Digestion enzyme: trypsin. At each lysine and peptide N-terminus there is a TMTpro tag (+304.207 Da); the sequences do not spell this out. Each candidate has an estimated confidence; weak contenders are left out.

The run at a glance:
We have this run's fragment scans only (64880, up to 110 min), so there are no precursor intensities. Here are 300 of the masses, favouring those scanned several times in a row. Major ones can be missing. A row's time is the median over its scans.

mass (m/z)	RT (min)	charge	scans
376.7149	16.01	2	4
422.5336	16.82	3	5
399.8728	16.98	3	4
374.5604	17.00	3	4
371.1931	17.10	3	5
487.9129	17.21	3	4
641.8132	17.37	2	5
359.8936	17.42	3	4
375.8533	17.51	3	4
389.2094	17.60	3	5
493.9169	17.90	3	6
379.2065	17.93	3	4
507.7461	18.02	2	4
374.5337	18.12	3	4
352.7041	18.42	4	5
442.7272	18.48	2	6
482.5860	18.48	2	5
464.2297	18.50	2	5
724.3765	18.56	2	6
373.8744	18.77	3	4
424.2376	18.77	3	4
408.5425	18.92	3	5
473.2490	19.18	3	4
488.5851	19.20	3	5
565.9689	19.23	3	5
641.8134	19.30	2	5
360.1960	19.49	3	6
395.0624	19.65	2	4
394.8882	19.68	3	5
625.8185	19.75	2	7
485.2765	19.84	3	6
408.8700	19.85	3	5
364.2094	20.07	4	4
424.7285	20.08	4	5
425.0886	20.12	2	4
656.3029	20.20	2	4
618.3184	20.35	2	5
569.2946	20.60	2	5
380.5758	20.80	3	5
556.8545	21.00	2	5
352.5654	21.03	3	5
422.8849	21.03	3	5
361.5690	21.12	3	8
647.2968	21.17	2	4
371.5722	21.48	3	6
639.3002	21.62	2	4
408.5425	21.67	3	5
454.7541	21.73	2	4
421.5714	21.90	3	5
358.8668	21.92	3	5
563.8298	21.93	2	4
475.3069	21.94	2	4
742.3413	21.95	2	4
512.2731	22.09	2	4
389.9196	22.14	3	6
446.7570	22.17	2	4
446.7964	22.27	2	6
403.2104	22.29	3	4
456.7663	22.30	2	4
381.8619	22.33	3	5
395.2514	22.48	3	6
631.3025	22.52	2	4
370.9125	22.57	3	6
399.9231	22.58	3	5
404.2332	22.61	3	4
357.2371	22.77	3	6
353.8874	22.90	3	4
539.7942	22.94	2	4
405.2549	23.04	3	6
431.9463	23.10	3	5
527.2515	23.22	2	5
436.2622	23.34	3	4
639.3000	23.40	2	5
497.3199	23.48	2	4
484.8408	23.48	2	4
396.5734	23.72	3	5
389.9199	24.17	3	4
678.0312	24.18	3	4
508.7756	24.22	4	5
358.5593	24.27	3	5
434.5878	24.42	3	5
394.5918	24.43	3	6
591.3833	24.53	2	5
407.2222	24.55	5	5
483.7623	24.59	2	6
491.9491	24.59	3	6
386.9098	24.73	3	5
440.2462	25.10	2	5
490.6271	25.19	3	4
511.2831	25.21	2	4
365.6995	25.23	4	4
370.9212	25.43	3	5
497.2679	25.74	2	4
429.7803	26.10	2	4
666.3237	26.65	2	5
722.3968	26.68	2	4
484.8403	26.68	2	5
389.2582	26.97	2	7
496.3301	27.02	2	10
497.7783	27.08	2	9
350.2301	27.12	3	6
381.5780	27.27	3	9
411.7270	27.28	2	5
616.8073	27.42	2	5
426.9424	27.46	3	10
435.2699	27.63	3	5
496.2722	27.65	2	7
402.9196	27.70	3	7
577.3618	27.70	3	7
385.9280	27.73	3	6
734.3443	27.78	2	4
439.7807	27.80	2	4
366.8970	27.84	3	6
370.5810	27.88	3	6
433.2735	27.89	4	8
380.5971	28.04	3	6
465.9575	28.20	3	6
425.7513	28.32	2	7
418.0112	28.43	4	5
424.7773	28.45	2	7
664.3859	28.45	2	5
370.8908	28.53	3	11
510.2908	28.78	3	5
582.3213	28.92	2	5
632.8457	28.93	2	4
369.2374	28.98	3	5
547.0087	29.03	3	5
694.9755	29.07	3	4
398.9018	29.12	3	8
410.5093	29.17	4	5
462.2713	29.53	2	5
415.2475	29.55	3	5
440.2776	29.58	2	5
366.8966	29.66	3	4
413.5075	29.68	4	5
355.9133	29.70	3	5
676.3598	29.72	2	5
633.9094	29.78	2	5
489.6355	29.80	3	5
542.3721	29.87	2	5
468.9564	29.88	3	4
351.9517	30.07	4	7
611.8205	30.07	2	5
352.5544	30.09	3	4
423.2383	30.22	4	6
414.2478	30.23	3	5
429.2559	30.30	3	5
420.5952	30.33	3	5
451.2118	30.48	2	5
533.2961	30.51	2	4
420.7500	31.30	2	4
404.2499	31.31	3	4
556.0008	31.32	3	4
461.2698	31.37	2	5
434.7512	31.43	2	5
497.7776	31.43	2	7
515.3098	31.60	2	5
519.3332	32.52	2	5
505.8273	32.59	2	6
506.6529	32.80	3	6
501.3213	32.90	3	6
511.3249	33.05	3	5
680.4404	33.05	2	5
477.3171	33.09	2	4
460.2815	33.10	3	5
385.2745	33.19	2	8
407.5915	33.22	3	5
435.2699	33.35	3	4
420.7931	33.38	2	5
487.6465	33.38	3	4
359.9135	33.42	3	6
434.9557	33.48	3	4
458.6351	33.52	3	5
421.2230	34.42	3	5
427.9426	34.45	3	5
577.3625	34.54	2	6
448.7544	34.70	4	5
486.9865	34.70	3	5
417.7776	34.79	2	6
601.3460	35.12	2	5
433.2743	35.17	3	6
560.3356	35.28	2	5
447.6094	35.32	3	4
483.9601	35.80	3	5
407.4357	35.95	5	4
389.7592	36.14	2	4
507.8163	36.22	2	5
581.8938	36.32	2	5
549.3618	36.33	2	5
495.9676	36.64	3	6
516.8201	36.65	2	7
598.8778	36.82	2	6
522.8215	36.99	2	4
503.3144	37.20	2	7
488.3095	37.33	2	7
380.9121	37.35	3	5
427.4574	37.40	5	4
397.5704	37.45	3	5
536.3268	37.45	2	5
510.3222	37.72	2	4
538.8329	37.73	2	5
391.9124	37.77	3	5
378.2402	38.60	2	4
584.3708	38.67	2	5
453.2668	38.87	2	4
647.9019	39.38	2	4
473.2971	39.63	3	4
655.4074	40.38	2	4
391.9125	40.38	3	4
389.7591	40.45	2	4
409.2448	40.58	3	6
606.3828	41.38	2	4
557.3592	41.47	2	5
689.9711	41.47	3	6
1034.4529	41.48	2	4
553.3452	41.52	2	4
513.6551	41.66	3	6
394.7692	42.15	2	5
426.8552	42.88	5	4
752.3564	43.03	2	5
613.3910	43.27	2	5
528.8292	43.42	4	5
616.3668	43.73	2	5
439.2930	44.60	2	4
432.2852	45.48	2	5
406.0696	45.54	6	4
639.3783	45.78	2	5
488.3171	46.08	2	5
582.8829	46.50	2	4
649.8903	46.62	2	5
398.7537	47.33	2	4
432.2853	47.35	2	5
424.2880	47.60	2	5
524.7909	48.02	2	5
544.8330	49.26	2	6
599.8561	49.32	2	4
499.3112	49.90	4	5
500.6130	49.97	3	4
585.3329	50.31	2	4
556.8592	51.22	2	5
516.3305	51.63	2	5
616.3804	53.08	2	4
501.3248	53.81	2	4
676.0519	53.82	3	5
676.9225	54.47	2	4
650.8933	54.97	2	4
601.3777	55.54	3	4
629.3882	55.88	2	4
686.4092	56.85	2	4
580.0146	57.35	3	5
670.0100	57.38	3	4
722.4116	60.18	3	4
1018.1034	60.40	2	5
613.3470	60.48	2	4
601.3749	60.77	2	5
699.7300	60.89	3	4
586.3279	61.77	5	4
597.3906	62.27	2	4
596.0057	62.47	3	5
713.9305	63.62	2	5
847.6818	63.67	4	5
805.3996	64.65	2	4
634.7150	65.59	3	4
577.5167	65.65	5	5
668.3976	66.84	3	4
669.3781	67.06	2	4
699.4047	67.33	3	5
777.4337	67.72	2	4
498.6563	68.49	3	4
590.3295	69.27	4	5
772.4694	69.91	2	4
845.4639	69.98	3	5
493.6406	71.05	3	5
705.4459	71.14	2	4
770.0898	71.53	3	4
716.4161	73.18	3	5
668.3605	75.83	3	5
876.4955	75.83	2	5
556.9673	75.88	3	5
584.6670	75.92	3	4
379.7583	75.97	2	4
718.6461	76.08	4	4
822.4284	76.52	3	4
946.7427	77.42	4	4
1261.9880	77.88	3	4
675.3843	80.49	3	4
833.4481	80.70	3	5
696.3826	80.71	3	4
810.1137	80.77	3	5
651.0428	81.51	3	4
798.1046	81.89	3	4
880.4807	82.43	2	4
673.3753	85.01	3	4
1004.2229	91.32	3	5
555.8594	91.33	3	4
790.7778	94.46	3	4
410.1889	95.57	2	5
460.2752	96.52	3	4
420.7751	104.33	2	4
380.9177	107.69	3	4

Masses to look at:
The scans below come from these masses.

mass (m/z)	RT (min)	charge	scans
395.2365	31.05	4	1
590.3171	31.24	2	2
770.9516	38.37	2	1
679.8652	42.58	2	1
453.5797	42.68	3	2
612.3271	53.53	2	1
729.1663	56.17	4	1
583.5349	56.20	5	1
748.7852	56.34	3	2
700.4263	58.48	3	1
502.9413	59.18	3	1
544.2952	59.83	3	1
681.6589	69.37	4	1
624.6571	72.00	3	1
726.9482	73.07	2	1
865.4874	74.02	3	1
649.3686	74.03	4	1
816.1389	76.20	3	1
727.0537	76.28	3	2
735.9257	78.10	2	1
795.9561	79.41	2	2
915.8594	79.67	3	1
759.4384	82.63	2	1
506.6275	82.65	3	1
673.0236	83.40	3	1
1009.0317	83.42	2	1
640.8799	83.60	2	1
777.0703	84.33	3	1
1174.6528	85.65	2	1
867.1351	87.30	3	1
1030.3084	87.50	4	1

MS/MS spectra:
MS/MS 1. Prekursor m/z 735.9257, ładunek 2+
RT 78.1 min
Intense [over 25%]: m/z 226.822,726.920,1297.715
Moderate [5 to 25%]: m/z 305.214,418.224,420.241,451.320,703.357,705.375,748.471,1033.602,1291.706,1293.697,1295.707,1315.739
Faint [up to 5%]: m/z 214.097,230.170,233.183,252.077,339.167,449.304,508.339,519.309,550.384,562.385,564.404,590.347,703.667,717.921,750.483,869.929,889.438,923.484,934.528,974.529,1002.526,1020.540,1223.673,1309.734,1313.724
ID: DVSDWLK (60%)
Peaks accounted for: 451.320 is y1; 564.404 is y2; 750.483 is y3; 420.241 is b1; 519.309 is b2; 1020.540 is b6; 934.528 is y5-H2O; 1033.602 is y6-H2O; 703.357 is b4-H2O; 889.438 is b5-H2O; 1002.526 is b6-H2O; 726.920 is precursor-H2O++; 305.214 is cleaved tag

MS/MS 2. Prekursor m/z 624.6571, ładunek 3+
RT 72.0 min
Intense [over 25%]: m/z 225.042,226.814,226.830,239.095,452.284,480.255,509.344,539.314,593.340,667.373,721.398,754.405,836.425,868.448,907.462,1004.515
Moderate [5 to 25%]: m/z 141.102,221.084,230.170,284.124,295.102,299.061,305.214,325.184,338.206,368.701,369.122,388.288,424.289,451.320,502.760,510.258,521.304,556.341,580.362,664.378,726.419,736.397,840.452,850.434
ID: FSQSNPADGALSAFR (99%)
Peaks accounted for: 480.255 is y4; 593.340 is y5; 664.378 is y6; 721.398 is y7; 836.425 is y8; 907.462 is y9; 1004.515 is y10; 502.760 is y10++; 452.284 is b1; 539.314 is b2; 667.373 is b3; 754.405 is b4; 868.448 is b5; 521.304 is b2-H2O; 736.397 is b4-H2O; 850.434 is b5-H2O; 424.289 is a1; 840.452 is a5; 284.124 is int(PAD); 305.214 is cleaved tag

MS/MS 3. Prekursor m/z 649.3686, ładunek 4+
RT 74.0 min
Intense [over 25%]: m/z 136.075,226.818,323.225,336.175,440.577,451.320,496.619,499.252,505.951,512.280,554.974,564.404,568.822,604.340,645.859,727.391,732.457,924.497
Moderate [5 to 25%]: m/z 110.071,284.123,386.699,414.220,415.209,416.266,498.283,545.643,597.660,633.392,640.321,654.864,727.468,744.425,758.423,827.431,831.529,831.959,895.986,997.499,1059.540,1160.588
ID: QAADHPVIATYPEGLYLK (99%)
Peaks accounted for: 451.320 is y1; 564.404 is y2; 727.468 is y3; 827.431 is b5; 414.220 is b5++; 512.280 is b7++; 568.822 is b8++; 604.340 is b9++; 654.864 is b10++; 645.859 is b10-H2O++; 727.391 is b11-H2O++; 284.123 is int(PEG); 110.071 is imm(H); 136.075 is imm(Y)

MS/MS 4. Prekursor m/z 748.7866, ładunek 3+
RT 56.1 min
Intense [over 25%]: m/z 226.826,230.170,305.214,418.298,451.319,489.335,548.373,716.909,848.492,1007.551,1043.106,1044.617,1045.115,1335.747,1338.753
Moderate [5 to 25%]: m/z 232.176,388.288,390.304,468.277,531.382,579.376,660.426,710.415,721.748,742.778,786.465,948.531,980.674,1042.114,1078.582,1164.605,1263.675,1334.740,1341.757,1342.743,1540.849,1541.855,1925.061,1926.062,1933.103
ID: LIENSSSEVKPK via the M+1 peak (99%)
Peaks accounted for: 451.319 is y1; 548.373 is y2; 980.674 is y3; 418.298 is b1; 531.382 is b2; 660.426 is b3; 948.531 is b6; 1164.605 is b8; 1263.675 is b9; 848.492 is b10++; 390.304 is a1; 742.778 is precursor-NH3+++; 305.214 is cleaved tag

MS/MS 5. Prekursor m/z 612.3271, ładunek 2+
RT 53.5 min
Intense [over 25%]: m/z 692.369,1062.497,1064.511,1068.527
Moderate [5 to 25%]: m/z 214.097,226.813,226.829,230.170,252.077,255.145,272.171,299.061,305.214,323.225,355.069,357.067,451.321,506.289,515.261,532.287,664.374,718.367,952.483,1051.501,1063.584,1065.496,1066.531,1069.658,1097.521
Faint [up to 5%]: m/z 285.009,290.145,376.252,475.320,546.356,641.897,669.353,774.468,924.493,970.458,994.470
ID: SNWPYPR (95%)
Peaks accounted for: 272.171 is y2; 532.287 is y4; 718.367 is y5; 506.289 is b2; 692.369 is b3; 952.483 is b5; 255.145 is y2-NH3; 515.261 is y4-NH3; 664.374 is a3; 924.493 is a5; 305.214 is cleaved tag

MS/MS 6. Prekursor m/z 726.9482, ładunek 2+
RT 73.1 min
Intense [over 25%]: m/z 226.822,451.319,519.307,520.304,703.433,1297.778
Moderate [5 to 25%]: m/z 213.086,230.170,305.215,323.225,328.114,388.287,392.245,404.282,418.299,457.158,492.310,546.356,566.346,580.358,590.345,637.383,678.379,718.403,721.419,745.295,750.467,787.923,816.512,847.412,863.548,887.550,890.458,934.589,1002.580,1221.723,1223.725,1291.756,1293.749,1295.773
ID: VN(deam)ALLADK (99%)
Peaks accounted for: 451.319 is y1; 566.346 is y2; 637.383 is y3; 750.467 is y4; 863.548 is y5; 934.589 is y6; 404.282 is b1; 519.307 is b2; 590.345 is b3; 703.433 is b4; 816.512 is b5; 887.550 is b6; 1002.580 is b7; 305.215 is cleaved tag

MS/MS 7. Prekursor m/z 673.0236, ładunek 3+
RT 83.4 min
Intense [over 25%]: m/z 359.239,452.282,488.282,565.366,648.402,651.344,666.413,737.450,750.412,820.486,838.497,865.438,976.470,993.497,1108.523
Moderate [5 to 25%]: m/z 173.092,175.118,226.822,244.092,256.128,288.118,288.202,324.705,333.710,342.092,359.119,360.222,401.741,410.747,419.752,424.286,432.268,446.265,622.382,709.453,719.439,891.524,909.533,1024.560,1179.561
ID: FLTATADQDVYEALR (99%)
Peaks accounted for: 175.118 is y1; 288.202 is y2; 359.239 is y3; 488.282 is y4; 651.344 is y5; 750.412 is y6; 865.438 is y7; 993.497 is y8; 1108.523 is y9; 1179.561 is y10; 452.282 is b1; 565.366 is b2; 666.413 is b3; 737.450 is b4; 838.497 is b5; 909.533 is b6; 1024.560 is b7; 976.470 is y8-NH3; 648.402 is b3-H2O; 719.439 is b4-H2O; 820.486 is b5-H2O; 891.524 is b6-H2O; 424.286 is a1; 709.453 is a4; 173.092 is int(TA); 244.092 is int(DQ); 288.118 is int(TAD); 359.119 is int(DQD)

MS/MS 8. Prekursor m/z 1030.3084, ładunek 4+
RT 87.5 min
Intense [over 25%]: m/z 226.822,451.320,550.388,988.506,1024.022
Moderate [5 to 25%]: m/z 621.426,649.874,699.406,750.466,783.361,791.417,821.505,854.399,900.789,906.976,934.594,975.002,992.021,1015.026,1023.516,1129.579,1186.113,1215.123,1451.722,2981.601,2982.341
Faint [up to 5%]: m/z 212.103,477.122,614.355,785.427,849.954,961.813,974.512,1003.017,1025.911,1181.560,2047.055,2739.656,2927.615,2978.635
ID: AKGM(ox)NTAVGDEGGYAPNLGSNAEALAVIAEAVK via the M+1 peak (98%)
Peaks accounted for: 451.320 is y1; 550.388 is y2; 621.426 is y3; 750.466 is y4; 821.505 is y5; 934.594 is y6; 614.355 is b6++; 649.874 is b7++; 699.406 is b8++; 785.427 is b10++; 849.954 is b11++; 906.976 is b13++; 988.506 is b14++; 2047.055 is b15; 1024.022 is b15++; 1129.579 is b17++; 1186.113 is b18++; 1015.026 is b15-H2O++; 212.103 is int(PN)

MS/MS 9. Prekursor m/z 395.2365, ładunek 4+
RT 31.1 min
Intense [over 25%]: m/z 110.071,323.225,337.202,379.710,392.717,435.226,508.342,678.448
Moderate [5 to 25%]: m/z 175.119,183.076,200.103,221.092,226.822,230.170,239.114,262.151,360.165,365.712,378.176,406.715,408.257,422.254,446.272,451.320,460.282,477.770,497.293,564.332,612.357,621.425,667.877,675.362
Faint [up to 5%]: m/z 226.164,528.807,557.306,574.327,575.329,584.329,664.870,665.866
ID: AQASTHGIGK (99%)
Peaks accounted for: 451.320 is y1; 226.164 is y1++; 508.342 is y2; 621.425 is y3; 678.448 is y4; 408.257 is y5++; 528.807 is y8-H2O++; 110.071 is imm(H)

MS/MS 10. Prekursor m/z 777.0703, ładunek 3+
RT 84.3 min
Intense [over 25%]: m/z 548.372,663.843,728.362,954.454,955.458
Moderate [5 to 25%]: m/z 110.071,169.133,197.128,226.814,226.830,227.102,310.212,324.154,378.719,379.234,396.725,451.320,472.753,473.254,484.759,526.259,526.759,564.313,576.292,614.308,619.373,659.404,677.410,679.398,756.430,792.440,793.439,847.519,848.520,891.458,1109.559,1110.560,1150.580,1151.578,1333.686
ID: QSVHPDMQVPVLFHYDI (90%)
Peaks accounted for: 619.373 is b3; 756.430 is b4; 378.719 is b4++; 484.759 is b6++; 614.308 is b8++; 663.843 is b9++; 110.071 is imm(H)

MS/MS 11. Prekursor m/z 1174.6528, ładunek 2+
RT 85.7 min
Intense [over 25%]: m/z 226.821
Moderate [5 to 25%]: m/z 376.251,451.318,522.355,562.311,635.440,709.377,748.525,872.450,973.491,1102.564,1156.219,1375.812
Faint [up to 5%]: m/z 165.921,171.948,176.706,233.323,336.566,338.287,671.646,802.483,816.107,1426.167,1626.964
ID: AGEFYTPSEVSQLLAK (99%)
Peaks accounted for: 451.318 is y1; 522.355 is y2; 635.440 is y3; 748.525 is y4; 1375.812 is y10; 376.251 is b1; 562.311 is b3; 709.377 is b4; 872.450 is b5; 973.491 is b6

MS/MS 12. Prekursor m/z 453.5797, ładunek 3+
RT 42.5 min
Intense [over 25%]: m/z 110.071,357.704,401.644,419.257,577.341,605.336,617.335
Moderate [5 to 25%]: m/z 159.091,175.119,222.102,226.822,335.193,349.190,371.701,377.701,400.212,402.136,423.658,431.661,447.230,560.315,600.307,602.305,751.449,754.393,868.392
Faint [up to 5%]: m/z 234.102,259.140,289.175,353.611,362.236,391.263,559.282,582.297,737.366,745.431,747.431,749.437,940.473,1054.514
ID: GGWHGLGNTR (99%)
Peaks accounted for: 175.119 is y1; 447.230 is y4; 560.315 is y5; 617.335 is y6; 754.393 is y7; 377.701 is y7++; 940.473 is y8; 362.236 is b1; 419.257 is b2; 605.336 is b3; 371.701 is b4++; 400.212 is b5++; 259.140 is y2-NH3; 600.307 is y6-NH3; 737.366 is y7-NH3; 391.263 is a2; 577.341 is a3; 110.071 is imm(H); 159.091 is imm(W)

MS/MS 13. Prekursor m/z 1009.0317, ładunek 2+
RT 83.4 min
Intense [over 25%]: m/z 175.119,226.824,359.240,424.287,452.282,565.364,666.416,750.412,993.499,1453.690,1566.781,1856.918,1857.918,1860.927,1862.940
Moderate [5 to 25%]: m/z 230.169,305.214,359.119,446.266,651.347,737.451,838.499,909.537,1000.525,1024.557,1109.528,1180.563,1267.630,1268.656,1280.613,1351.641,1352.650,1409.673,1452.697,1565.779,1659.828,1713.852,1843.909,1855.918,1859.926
Same neutral mass as scan 7, at another charge and at about the same time. The peaks in common include that scan's b5, b6, b7, y1, y3, y5, y6 and y8.
ID: FLTATADQDVYEALR (99%)
Peaks accounted for: 175.119 is y1; 359.240 is y3; 651.347 is y5; 750.412 is y6; 993.499 is y8; 1280.613 is y11; 1351.641 is y12; 1452.697 is y13; 1565.779 is y14; 452.282 is b1; 565.364 is b2; 666.416 is b3; 737.451 is b4; 838.499 is b5; 909.537 is b6; 1024.557 is b7; 424.287 is a1; 1000.525 is precursor-NH3++; 359.119 is int(DQD); 305.214 is cleaved tag; 1352.650 is y12 isotope

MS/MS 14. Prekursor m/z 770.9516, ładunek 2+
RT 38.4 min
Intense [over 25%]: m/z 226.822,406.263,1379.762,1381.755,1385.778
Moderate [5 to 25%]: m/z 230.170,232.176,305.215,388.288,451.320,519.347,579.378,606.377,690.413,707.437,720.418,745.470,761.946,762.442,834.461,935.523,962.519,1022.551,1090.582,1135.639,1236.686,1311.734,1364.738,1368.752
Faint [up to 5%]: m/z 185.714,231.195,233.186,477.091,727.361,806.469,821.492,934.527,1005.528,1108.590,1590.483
ID: TLSGGNQQK (99%)
Peaks accounted for: 451.320 is y1; 579.378 is y2; 707.437 is y3; 935.523 is y6; 1022.551 is y7; 1135.639 is y8; 406.263 is b1; 519.347 is b2; 606.377 is b3; 720.418 is b5; 834.461 is b6; 962.519 is b7; 1090.582 is b8; 690.413 is y3-NH3; 1005.528 is y7-NH3; 806.469 is a6; 934.527 is a7; 761.946 is precursor-H2O++; 762.442 is precursor-NH3++; 305.215 is cleaved tag

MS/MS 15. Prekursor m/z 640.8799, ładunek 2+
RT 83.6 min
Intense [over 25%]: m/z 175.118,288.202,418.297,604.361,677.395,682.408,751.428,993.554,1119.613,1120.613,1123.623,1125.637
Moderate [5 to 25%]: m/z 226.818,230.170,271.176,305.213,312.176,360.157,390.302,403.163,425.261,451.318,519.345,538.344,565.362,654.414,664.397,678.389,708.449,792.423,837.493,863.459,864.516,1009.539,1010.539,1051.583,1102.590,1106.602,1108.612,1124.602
ID: IADFIEIR (99%)
Peaks accounted for: 175.118 is y1; 288.202 is y2; 677.395 is y5; 792.423 is y6; 863.459 is y7; 418.297 is b1; 604.361 is b3; 751.428 is b4; 864.516 is b5; 993.554 is b6; 271.176 is y2-NH3; 390.302 is a1; 305.213 is cleaved tag

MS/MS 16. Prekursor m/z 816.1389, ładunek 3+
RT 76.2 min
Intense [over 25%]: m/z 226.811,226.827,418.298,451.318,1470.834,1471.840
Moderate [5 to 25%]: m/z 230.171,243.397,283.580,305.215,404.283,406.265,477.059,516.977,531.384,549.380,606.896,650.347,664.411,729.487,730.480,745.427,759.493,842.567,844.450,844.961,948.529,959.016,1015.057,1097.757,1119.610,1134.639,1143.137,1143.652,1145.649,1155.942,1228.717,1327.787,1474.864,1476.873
ID: ILLDNMDN(deam)DTLKK (98%)
Peaks accounted for: 451.318 is y1; 1097.757 is y4; 549.380 is y4++; 606.896 is y5++; 1327.787 is y6; 664.411 is y6++; 844.450 is y9++; 1015.057 is y12++; 418.298 is b1; 531.384 is b2; 759.493 is b4; 1119.610 is b7; 305.215 is cleaved tag

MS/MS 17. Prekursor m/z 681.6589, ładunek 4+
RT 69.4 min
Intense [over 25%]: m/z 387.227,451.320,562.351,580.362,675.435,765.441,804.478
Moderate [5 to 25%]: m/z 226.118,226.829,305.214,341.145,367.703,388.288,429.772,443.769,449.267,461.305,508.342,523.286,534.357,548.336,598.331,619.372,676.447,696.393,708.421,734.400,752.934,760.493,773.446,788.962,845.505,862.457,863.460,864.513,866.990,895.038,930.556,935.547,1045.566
ID: SGLIEPQDKIVAVGQEK (99%)
Peaks accounted for: 451.320 is y1; 580.362 is y2; 708.421 is y3; 765.441 is y4; 864.513 is y5; 935.547 is y6; 449.267 is b2; 562.351 is b3; 675.435 is b4; 804.478 is b5; 788.962 is b9++; 845.505 is b10++; 895.038 is b11++; 930.556 is b12++; 534.357 is a3; 226.118 is int(PQ); 341.145 is int(PQD); 548.336 is int(DK); 760.493 is int(DKIV); 773.446 is int(PQDK); 305.214 is cleaved tag

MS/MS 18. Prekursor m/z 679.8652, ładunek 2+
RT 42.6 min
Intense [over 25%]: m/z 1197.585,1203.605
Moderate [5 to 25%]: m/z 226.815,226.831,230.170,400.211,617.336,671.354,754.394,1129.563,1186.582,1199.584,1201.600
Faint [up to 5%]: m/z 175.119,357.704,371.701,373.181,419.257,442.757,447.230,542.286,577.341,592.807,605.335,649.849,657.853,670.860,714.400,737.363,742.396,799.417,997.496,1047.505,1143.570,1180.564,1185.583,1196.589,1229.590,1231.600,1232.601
The same neutral mass as scan 12, in a different charge state and at about the same time. The peaks in common include that scan's b2, b3, b5++, y1, y4, y6 and y7.
ID: GGWHGLGNTR (99%)
Peaks accounted for: 175.119 is y1; 447.230 is y4; 617.336 is y6; 754.394 is y7; 997.496 is y9; 419.257 is b2; 605.335 is b3; 742.396 is b4; 799.417 is b5; 400.211 is b5++; 542.286 is b8++; 592.807 is b9++; 373.181 is y3-NH3; 737.363 is y7-NH3; 577.341 is a3; 714.400 is a4; 670.860 is precursor-H2O++; 671.354 is precursor-NH3++

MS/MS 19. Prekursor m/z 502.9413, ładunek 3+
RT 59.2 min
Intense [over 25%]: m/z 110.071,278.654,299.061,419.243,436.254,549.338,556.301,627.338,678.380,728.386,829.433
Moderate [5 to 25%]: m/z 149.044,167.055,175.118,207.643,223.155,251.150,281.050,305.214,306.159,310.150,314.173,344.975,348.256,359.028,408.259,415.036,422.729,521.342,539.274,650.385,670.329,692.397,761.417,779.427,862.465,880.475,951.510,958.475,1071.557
ID: MLETTAHIMR (99%)
Peaks accounted for: 175.118 is y1; 306.159 is y2; 419.243 is y3; 556.301 is y4; 278.654 is y4++; 627.338 is y5; 314.173 is y5++; 728.386 is y6; 829.433 is y7; 958.475 is y8; 1071.557 is y9; 436.254 is b1; 549.338 is b2; 678.380 is b3; 779.427 is b4; 880.475 is b5; 951.510 is b6; 539.274 is y4-NH3; 761.417 is b4-H2O; 862.465 is b5-H2O; 408.259 is a1; 521.342 is a2; 650.385 is a3; 223.155 is int(HI-CO); 251.150 is int(HI); 310.150 is int(TAH); 110.071 is imm(H); 305.214 is cleaved tag

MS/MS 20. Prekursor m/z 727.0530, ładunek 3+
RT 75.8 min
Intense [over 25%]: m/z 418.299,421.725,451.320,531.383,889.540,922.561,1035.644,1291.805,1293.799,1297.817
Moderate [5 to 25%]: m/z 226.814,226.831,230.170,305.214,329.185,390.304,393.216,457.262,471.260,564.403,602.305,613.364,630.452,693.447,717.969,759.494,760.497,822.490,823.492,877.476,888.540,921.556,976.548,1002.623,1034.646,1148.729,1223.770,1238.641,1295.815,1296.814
ID: THNQGVFDVYTPDILR (90%)
Peaks accounted for: 613.364 is y5; 877.476 is y7; 976.548 is y8; 1238.641 is y10; 329.185 is b3++; 393.216 is b4++; 421.725 is b5++; 471.260 is b6++; 602.305 is b8++; 305.214 is cleaved tag

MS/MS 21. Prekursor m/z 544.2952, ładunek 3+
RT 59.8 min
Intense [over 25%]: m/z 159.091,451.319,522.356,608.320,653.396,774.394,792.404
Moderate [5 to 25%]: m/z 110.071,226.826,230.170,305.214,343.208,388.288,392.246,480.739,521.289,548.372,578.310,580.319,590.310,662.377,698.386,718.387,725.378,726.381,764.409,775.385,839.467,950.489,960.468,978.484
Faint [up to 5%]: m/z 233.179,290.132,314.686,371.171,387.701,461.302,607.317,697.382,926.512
ID: SESPSWMAK (99%)
Peaks accounted for: 451.319 is y1; 522.356 is y2; 653.396 is y3; 926.512 is y5; 392.246 is b1; 521.289 is b2; 608.320 is b3; 792.404 is b5; 978.484 is b6; 590.310 is b3-H2O; 774.394 is b5-H2O; 960.468 is b6-H2O; 764.409 is a5; 950.489 is a6; 371.171 is int(PSW); 159.091 is imm(W); 305.214 is cleaved tag

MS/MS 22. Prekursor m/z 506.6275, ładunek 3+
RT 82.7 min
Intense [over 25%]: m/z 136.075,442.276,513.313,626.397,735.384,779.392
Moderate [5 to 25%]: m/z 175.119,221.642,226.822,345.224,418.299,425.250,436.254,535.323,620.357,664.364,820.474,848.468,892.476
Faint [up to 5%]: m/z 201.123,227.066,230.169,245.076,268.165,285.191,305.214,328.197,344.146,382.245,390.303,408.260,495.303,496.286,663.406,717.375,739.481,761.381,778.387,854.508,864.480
ID: MVEDILAPGLR (99%)
Peaks accounted for: 175.119 is y1; 345.224 is y3; 442.276 is y4; 221.642 is y4++; 513.313 is y5; 626.397 is y6; 739.481 is y7; 854.508 is y8; 436.254 is b1; 535.323 is b2; 664.364 is b3; 779.392 is b4; 892.476 is b5; 328.197 is y3-NH3; 425.250 is y4-NH3; 496.286 is y5-NH3; 761.381 is b4-H2O; 408.260 is a1; 864.480 is a5; 227.066 is int(ED-H2O); 245.076 is int(ED); 268.165 is int(PGL); 344.146 is int(VED); 305.214 is cleaved tag

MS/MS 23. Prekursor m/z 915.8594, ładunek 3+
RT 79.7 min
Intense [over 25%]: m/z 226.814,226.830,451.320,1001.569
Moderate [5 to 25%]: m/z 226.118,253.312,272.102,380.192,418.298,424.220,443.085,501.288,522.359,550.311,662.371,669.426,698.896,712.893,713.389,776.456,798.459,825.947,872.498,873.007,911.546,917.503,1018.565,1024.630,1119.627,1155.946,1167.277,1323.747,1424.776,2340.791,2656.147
ID: RDVTPQPPQTPQALLEFAK via the M+1 peak (99%)
Peaks accounted for: 451.320 is y1; 522.359 is y2; 669.426 is y3; 798.459 is y4; 911.546 is y5; 1024.630 is y6; 872.498 is y13++; 776.456 is b4; 1001.569 is b6; 501.288 is b6++; 1323.747 is b9; 662.371 is b9++; 1424.776 is b10; 712.893 is b10++; 917.503 is b14++; 226.118 is int(PQ); 424.220 is int(TPQP); 713.389 is b10++ isotope; 873.007 is y13++ isotope

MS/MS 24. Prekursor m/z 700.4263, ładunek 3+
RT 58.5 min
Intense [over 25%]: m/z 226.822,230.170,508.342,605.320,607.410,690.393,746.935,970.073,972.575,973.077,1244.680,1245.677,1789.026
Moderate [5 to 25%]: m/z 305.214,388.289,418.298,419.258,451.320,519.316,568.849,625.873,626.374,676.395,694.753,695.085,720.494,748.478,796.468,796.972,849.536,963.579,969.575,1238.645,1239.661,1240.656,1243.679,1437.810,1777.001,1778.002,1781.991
ID: NADKVNEIVGK (99%)
Peaks accounted for: 451.320 is y1; 508.342 is y2; 607.410 is y3; 720.494 is y4; 849.536 is y5; 963.579 is y6; 419.258 is b1; 605.320 is b3; 519.316 is b4++; 568.849 is b5++; 625.873 is b6++; 690.393 is b7++; 746.935 is b8++; 796.468 is b9++; 796.972 is y9-NH3++; 694.753 is precursor-NH3+++; 305.214 is cleaved tag; 626.374 is b6++ isotope; 695.085 is precursor-NH3+++ isotope

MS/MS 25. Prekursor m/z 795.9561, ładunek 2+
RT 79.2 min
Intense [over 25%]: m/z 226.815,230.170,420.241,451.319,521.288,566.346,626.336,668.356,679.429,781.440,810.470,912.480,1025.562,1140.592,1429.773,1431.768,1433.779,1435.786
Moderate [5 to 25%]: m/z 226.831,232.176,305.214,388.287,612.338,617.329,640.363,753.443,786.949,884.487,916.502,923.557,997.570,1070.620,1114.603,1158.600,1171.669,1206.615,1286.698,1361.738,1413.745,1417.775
ID: DTFLMIDK (99%)
Peaks accounted for: 451.319 is y1; 566.346 is y2; 679.429 is y3; 810.470 is y4; 923.557 is y5; 1070.620 is y6; 1171.669 is y7; 420.241 is b1; 521.288 is b2; 668.356 is b3; 781.440 is b4; 912.480 is b5; 1025.562 is b6; 1140.592 is b7; 640.363 is a3; 753.443 is a4; 884.487 is a5; 997.570 is a6; 786.949 is precursor-H2O++; 305.214 is cleaved tag

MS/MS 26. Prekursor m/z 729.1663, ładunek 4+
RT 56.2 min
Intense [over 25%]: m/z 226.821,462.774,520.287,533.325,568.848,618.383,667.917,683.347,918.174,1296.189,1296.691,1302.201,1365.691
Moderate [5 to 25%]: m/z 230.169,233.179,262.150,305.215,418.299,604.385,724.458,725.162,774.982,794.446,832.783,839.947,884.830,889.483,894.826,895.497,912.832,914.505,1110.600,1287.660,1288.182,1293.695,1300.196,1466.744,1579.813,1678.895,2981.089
ID: IDGNKVVLTPNDDTKESR (99%)
Peaks accounted for: 262.150 is y2; 462.774 is y5++; 520.287 is y6++; 1365.691 is y9; 683.347 is y9++; 1466.744 is y10; 1579.813 is y11; 1678.895 is y12; 839.947 is y12++; 889.483 is y13++; 794.446 is y16+++; 832.783 is y17+++; 418.299 is b1; 533.325 is b2; 568.848 is b5++; 618.383 is b6++; 667.917 is b7++; 724.458 is b8++; 774.982 is b9++; 884.830 is b16+++; 305.215 is cleaved tag

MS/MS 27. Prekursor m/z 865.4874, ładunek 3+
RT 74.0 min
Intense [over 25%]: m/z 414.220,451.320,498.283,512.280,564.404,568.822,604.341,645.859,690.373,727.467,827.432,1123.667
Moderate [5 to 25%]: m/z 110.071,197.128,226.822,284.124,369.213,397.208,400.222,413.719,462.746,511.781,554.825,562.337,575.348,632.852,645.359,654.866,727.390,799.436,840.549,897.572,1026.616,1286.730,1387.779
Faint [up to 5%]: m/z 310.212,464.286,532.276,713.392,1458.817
The same neutral mass as scan 3, in a different charge state and at about the same time. The peaks in common include that scan's b5++, b7++, b8++, b9++, b10++, y1, y2 and y3.
ID: QAADHPVIATYPEGLYLK (98%)
Peaks accounted for: 451.320 is y1; 564.404 is y2; 727.467 is y3; 840.549 is y4; 897.572 is y5; 1026.616 is y6; 1123.667 is y7; 562.337 is y7++; 1286.730 is y8; 1387.779 is y9; 1458.817 is y10; 575.348 is b3; 690.373 is b4; 827.432 is b5; 414.220 is b5++; 462.746 is b6++; 512.280 is b7++; 568.822 is b8++; 604.341 is b9++; 654.866 is b10++; 645.859 is b10-H2O++; 727.390 is b11-H2O++; 799.436 is a5; 197.128 is int(PV); 284.124 is int(PEG); 310.212 is int(PVI); 397.208 is int(PEGL); 645.359 is int(PVIATY); 110.071 is imm(H)

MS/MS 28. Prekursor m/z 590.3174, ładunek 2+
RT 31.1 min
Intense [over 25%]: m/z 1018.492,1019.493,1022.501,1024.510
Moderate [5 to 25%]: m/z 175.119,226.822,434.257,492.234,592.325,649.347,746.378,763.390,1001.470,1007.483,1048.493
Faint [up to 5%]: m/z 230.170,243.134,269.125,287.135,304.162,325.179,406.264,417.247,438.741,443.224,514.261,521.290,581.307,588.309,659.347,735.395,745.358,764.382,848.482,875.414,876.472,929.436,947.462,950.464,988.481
ID: ESAGNLER (99%)
Peaks accounted for: 175.119 is y1; 304.162 is y2; 417.247 is y3; 588.309 is y5; 659.347 is y6; 746.378 is y7; 434.257 is b1; 521.290 is b2; 592.325 is b3; 649.347 is b4; 763.390 is b5; 876.472 is b6; 287.135 is y2-NH3; 514.261 is y4-NH3; 988.481 is b7-NH3; 406.264 is a1; 735.395 is a5; 848.482 is a6; 581.307 is precursor-H2O++

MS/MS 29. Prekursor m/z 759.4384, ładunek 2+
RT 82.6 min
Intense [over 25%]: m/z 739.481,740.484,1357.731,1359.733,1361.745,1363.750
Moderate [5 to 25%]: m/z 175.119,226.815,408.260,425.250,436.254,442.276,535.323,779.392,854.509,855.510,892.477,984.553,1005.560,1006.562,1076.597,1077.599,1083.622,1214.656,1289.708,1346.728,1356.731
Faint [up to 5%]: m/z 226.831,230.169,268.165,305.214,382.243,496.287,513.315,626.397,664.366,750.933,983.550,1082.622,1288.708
Same neutral mass as scan 22, in a different charge state and at about the same time. The peaks in common include that scan's b4, b5, y1, y4, y5, y6, y7 and y8.
ID: MVEDILAPGLR (99%)
Peaks accounted for: 175.119 is y1; 442.276 is y4; 513.315 is y5; 626.397 is y6; 739.481 is y7; 854.509 is y8; 983.550 is y9; 1082.622 is y10; 436.254 is b1; 535.323 is b2; 664.366 is b3; 779.392 is b4; 892.477 is b5; 1005.560 is b6; 1076.597 is b7; 425.250 is y4-NH3; 496.287 is y5-NH3; 408.260 is a1; 268.165 is int(PGL); 305.214 is cleaved tag; 1006.562 is b6 isotope

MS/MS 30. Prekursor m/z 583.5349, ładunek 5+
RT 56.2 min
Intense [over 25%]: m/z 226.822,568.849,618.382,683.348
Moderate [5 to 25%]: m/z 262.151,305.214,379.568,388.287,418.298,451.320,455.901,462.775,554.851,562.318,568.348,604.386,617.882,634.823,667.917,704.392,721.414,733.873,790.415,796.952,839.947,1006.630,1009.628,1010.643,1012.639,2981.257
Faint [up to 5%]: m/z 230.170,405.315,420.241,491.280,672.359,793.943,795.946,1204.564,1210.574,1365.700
The same neutral mass as scan 26, in a different charge state and at about the same time. Recurring here: scan 26's b5++, b6++, b7++, y2, y5++, y9, y9++ and y12++.
ID: IDGNKVVLTPNDDTKESR (99%)
Peaks accounted for: 262.151 is y2; 462.775 is y5++; 634.823 is y8++; 1365.700 is y9; 683.348 is y9++; 455.901 is y9+++; 733.873 is y10++; 790.415 is y11++; 839.947 is y12++; 418.298 is b1; 704.392 is b4; 568.849 is b5++; 618.382 is b6++; 667.917 is b7++; 305.214 is cleaved tag

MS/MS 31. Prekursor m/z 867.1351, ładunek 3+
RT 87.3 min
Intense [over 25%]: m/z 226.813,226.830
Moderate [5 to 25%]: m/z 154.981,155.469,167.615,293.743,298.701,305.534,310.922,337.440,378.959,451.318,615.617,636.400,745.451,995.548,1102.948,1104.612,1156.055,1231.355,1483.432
ID: unidentified

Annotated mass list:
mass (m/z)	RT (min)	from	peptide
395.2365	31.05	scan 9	AQASTHGIGK
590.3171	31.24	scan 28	ESAGNLER
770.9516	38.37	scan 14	TLSGGNQQK
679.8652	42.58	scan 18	GGWHGLGNTR
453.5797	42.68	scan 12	GGWHGLGNTR
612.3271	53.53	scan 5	SNWPYPR
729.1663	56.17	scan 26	IDGNKVVLTPNDDTKESR
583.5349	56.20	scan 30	IDGNKVVLTPNDDTKESR
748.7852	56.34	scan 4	LIENSSSEVKPK via the M+1 peak
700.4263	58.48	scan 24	NADKVNEIVGK
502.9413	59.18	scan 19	MLETTAHIMR
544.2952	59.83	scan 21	SESPSWMAK
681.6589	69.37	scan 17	SGLIEPQDKIVAVGQEK
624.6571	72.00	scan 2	FSQSNPADGALSAFR
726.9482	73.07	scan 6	VN(deam)ALLADK
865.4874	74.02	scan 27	QAADHPVIATYPEGLYLK
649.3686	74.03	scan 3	QAADHPVIATYPEGLYLK
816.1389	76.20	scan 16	ILLDNMDN(deam)DTLKK
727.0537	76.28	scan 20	THNQGVFDVYTPDILR
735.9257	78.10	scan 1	DVSDWLK (uncertain)
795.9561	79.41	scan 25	DTFLMIDK
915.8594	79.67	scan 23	RDVTPQPPQTPQALLEFAK via the M+1 peak
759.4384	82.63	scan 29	MVEDILAPGLR
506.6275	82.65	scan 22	MVEDILAPGLR
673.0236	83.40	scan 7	FLTATADQDVYEALR
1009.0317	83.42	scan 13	FLTATADQDVYEALR
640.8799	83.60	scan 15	IADFIEIR
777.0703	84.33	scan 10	QSVHPDMQVPVLFHYDI
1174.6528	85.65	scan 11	AGEFYTPSEVSQLLAK
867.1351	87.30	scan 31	unassigned
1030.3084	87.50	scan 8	AKGM(ox)NTAVGDEGGYAPNLGSNAEALAVIAEAVK via the M+1 peak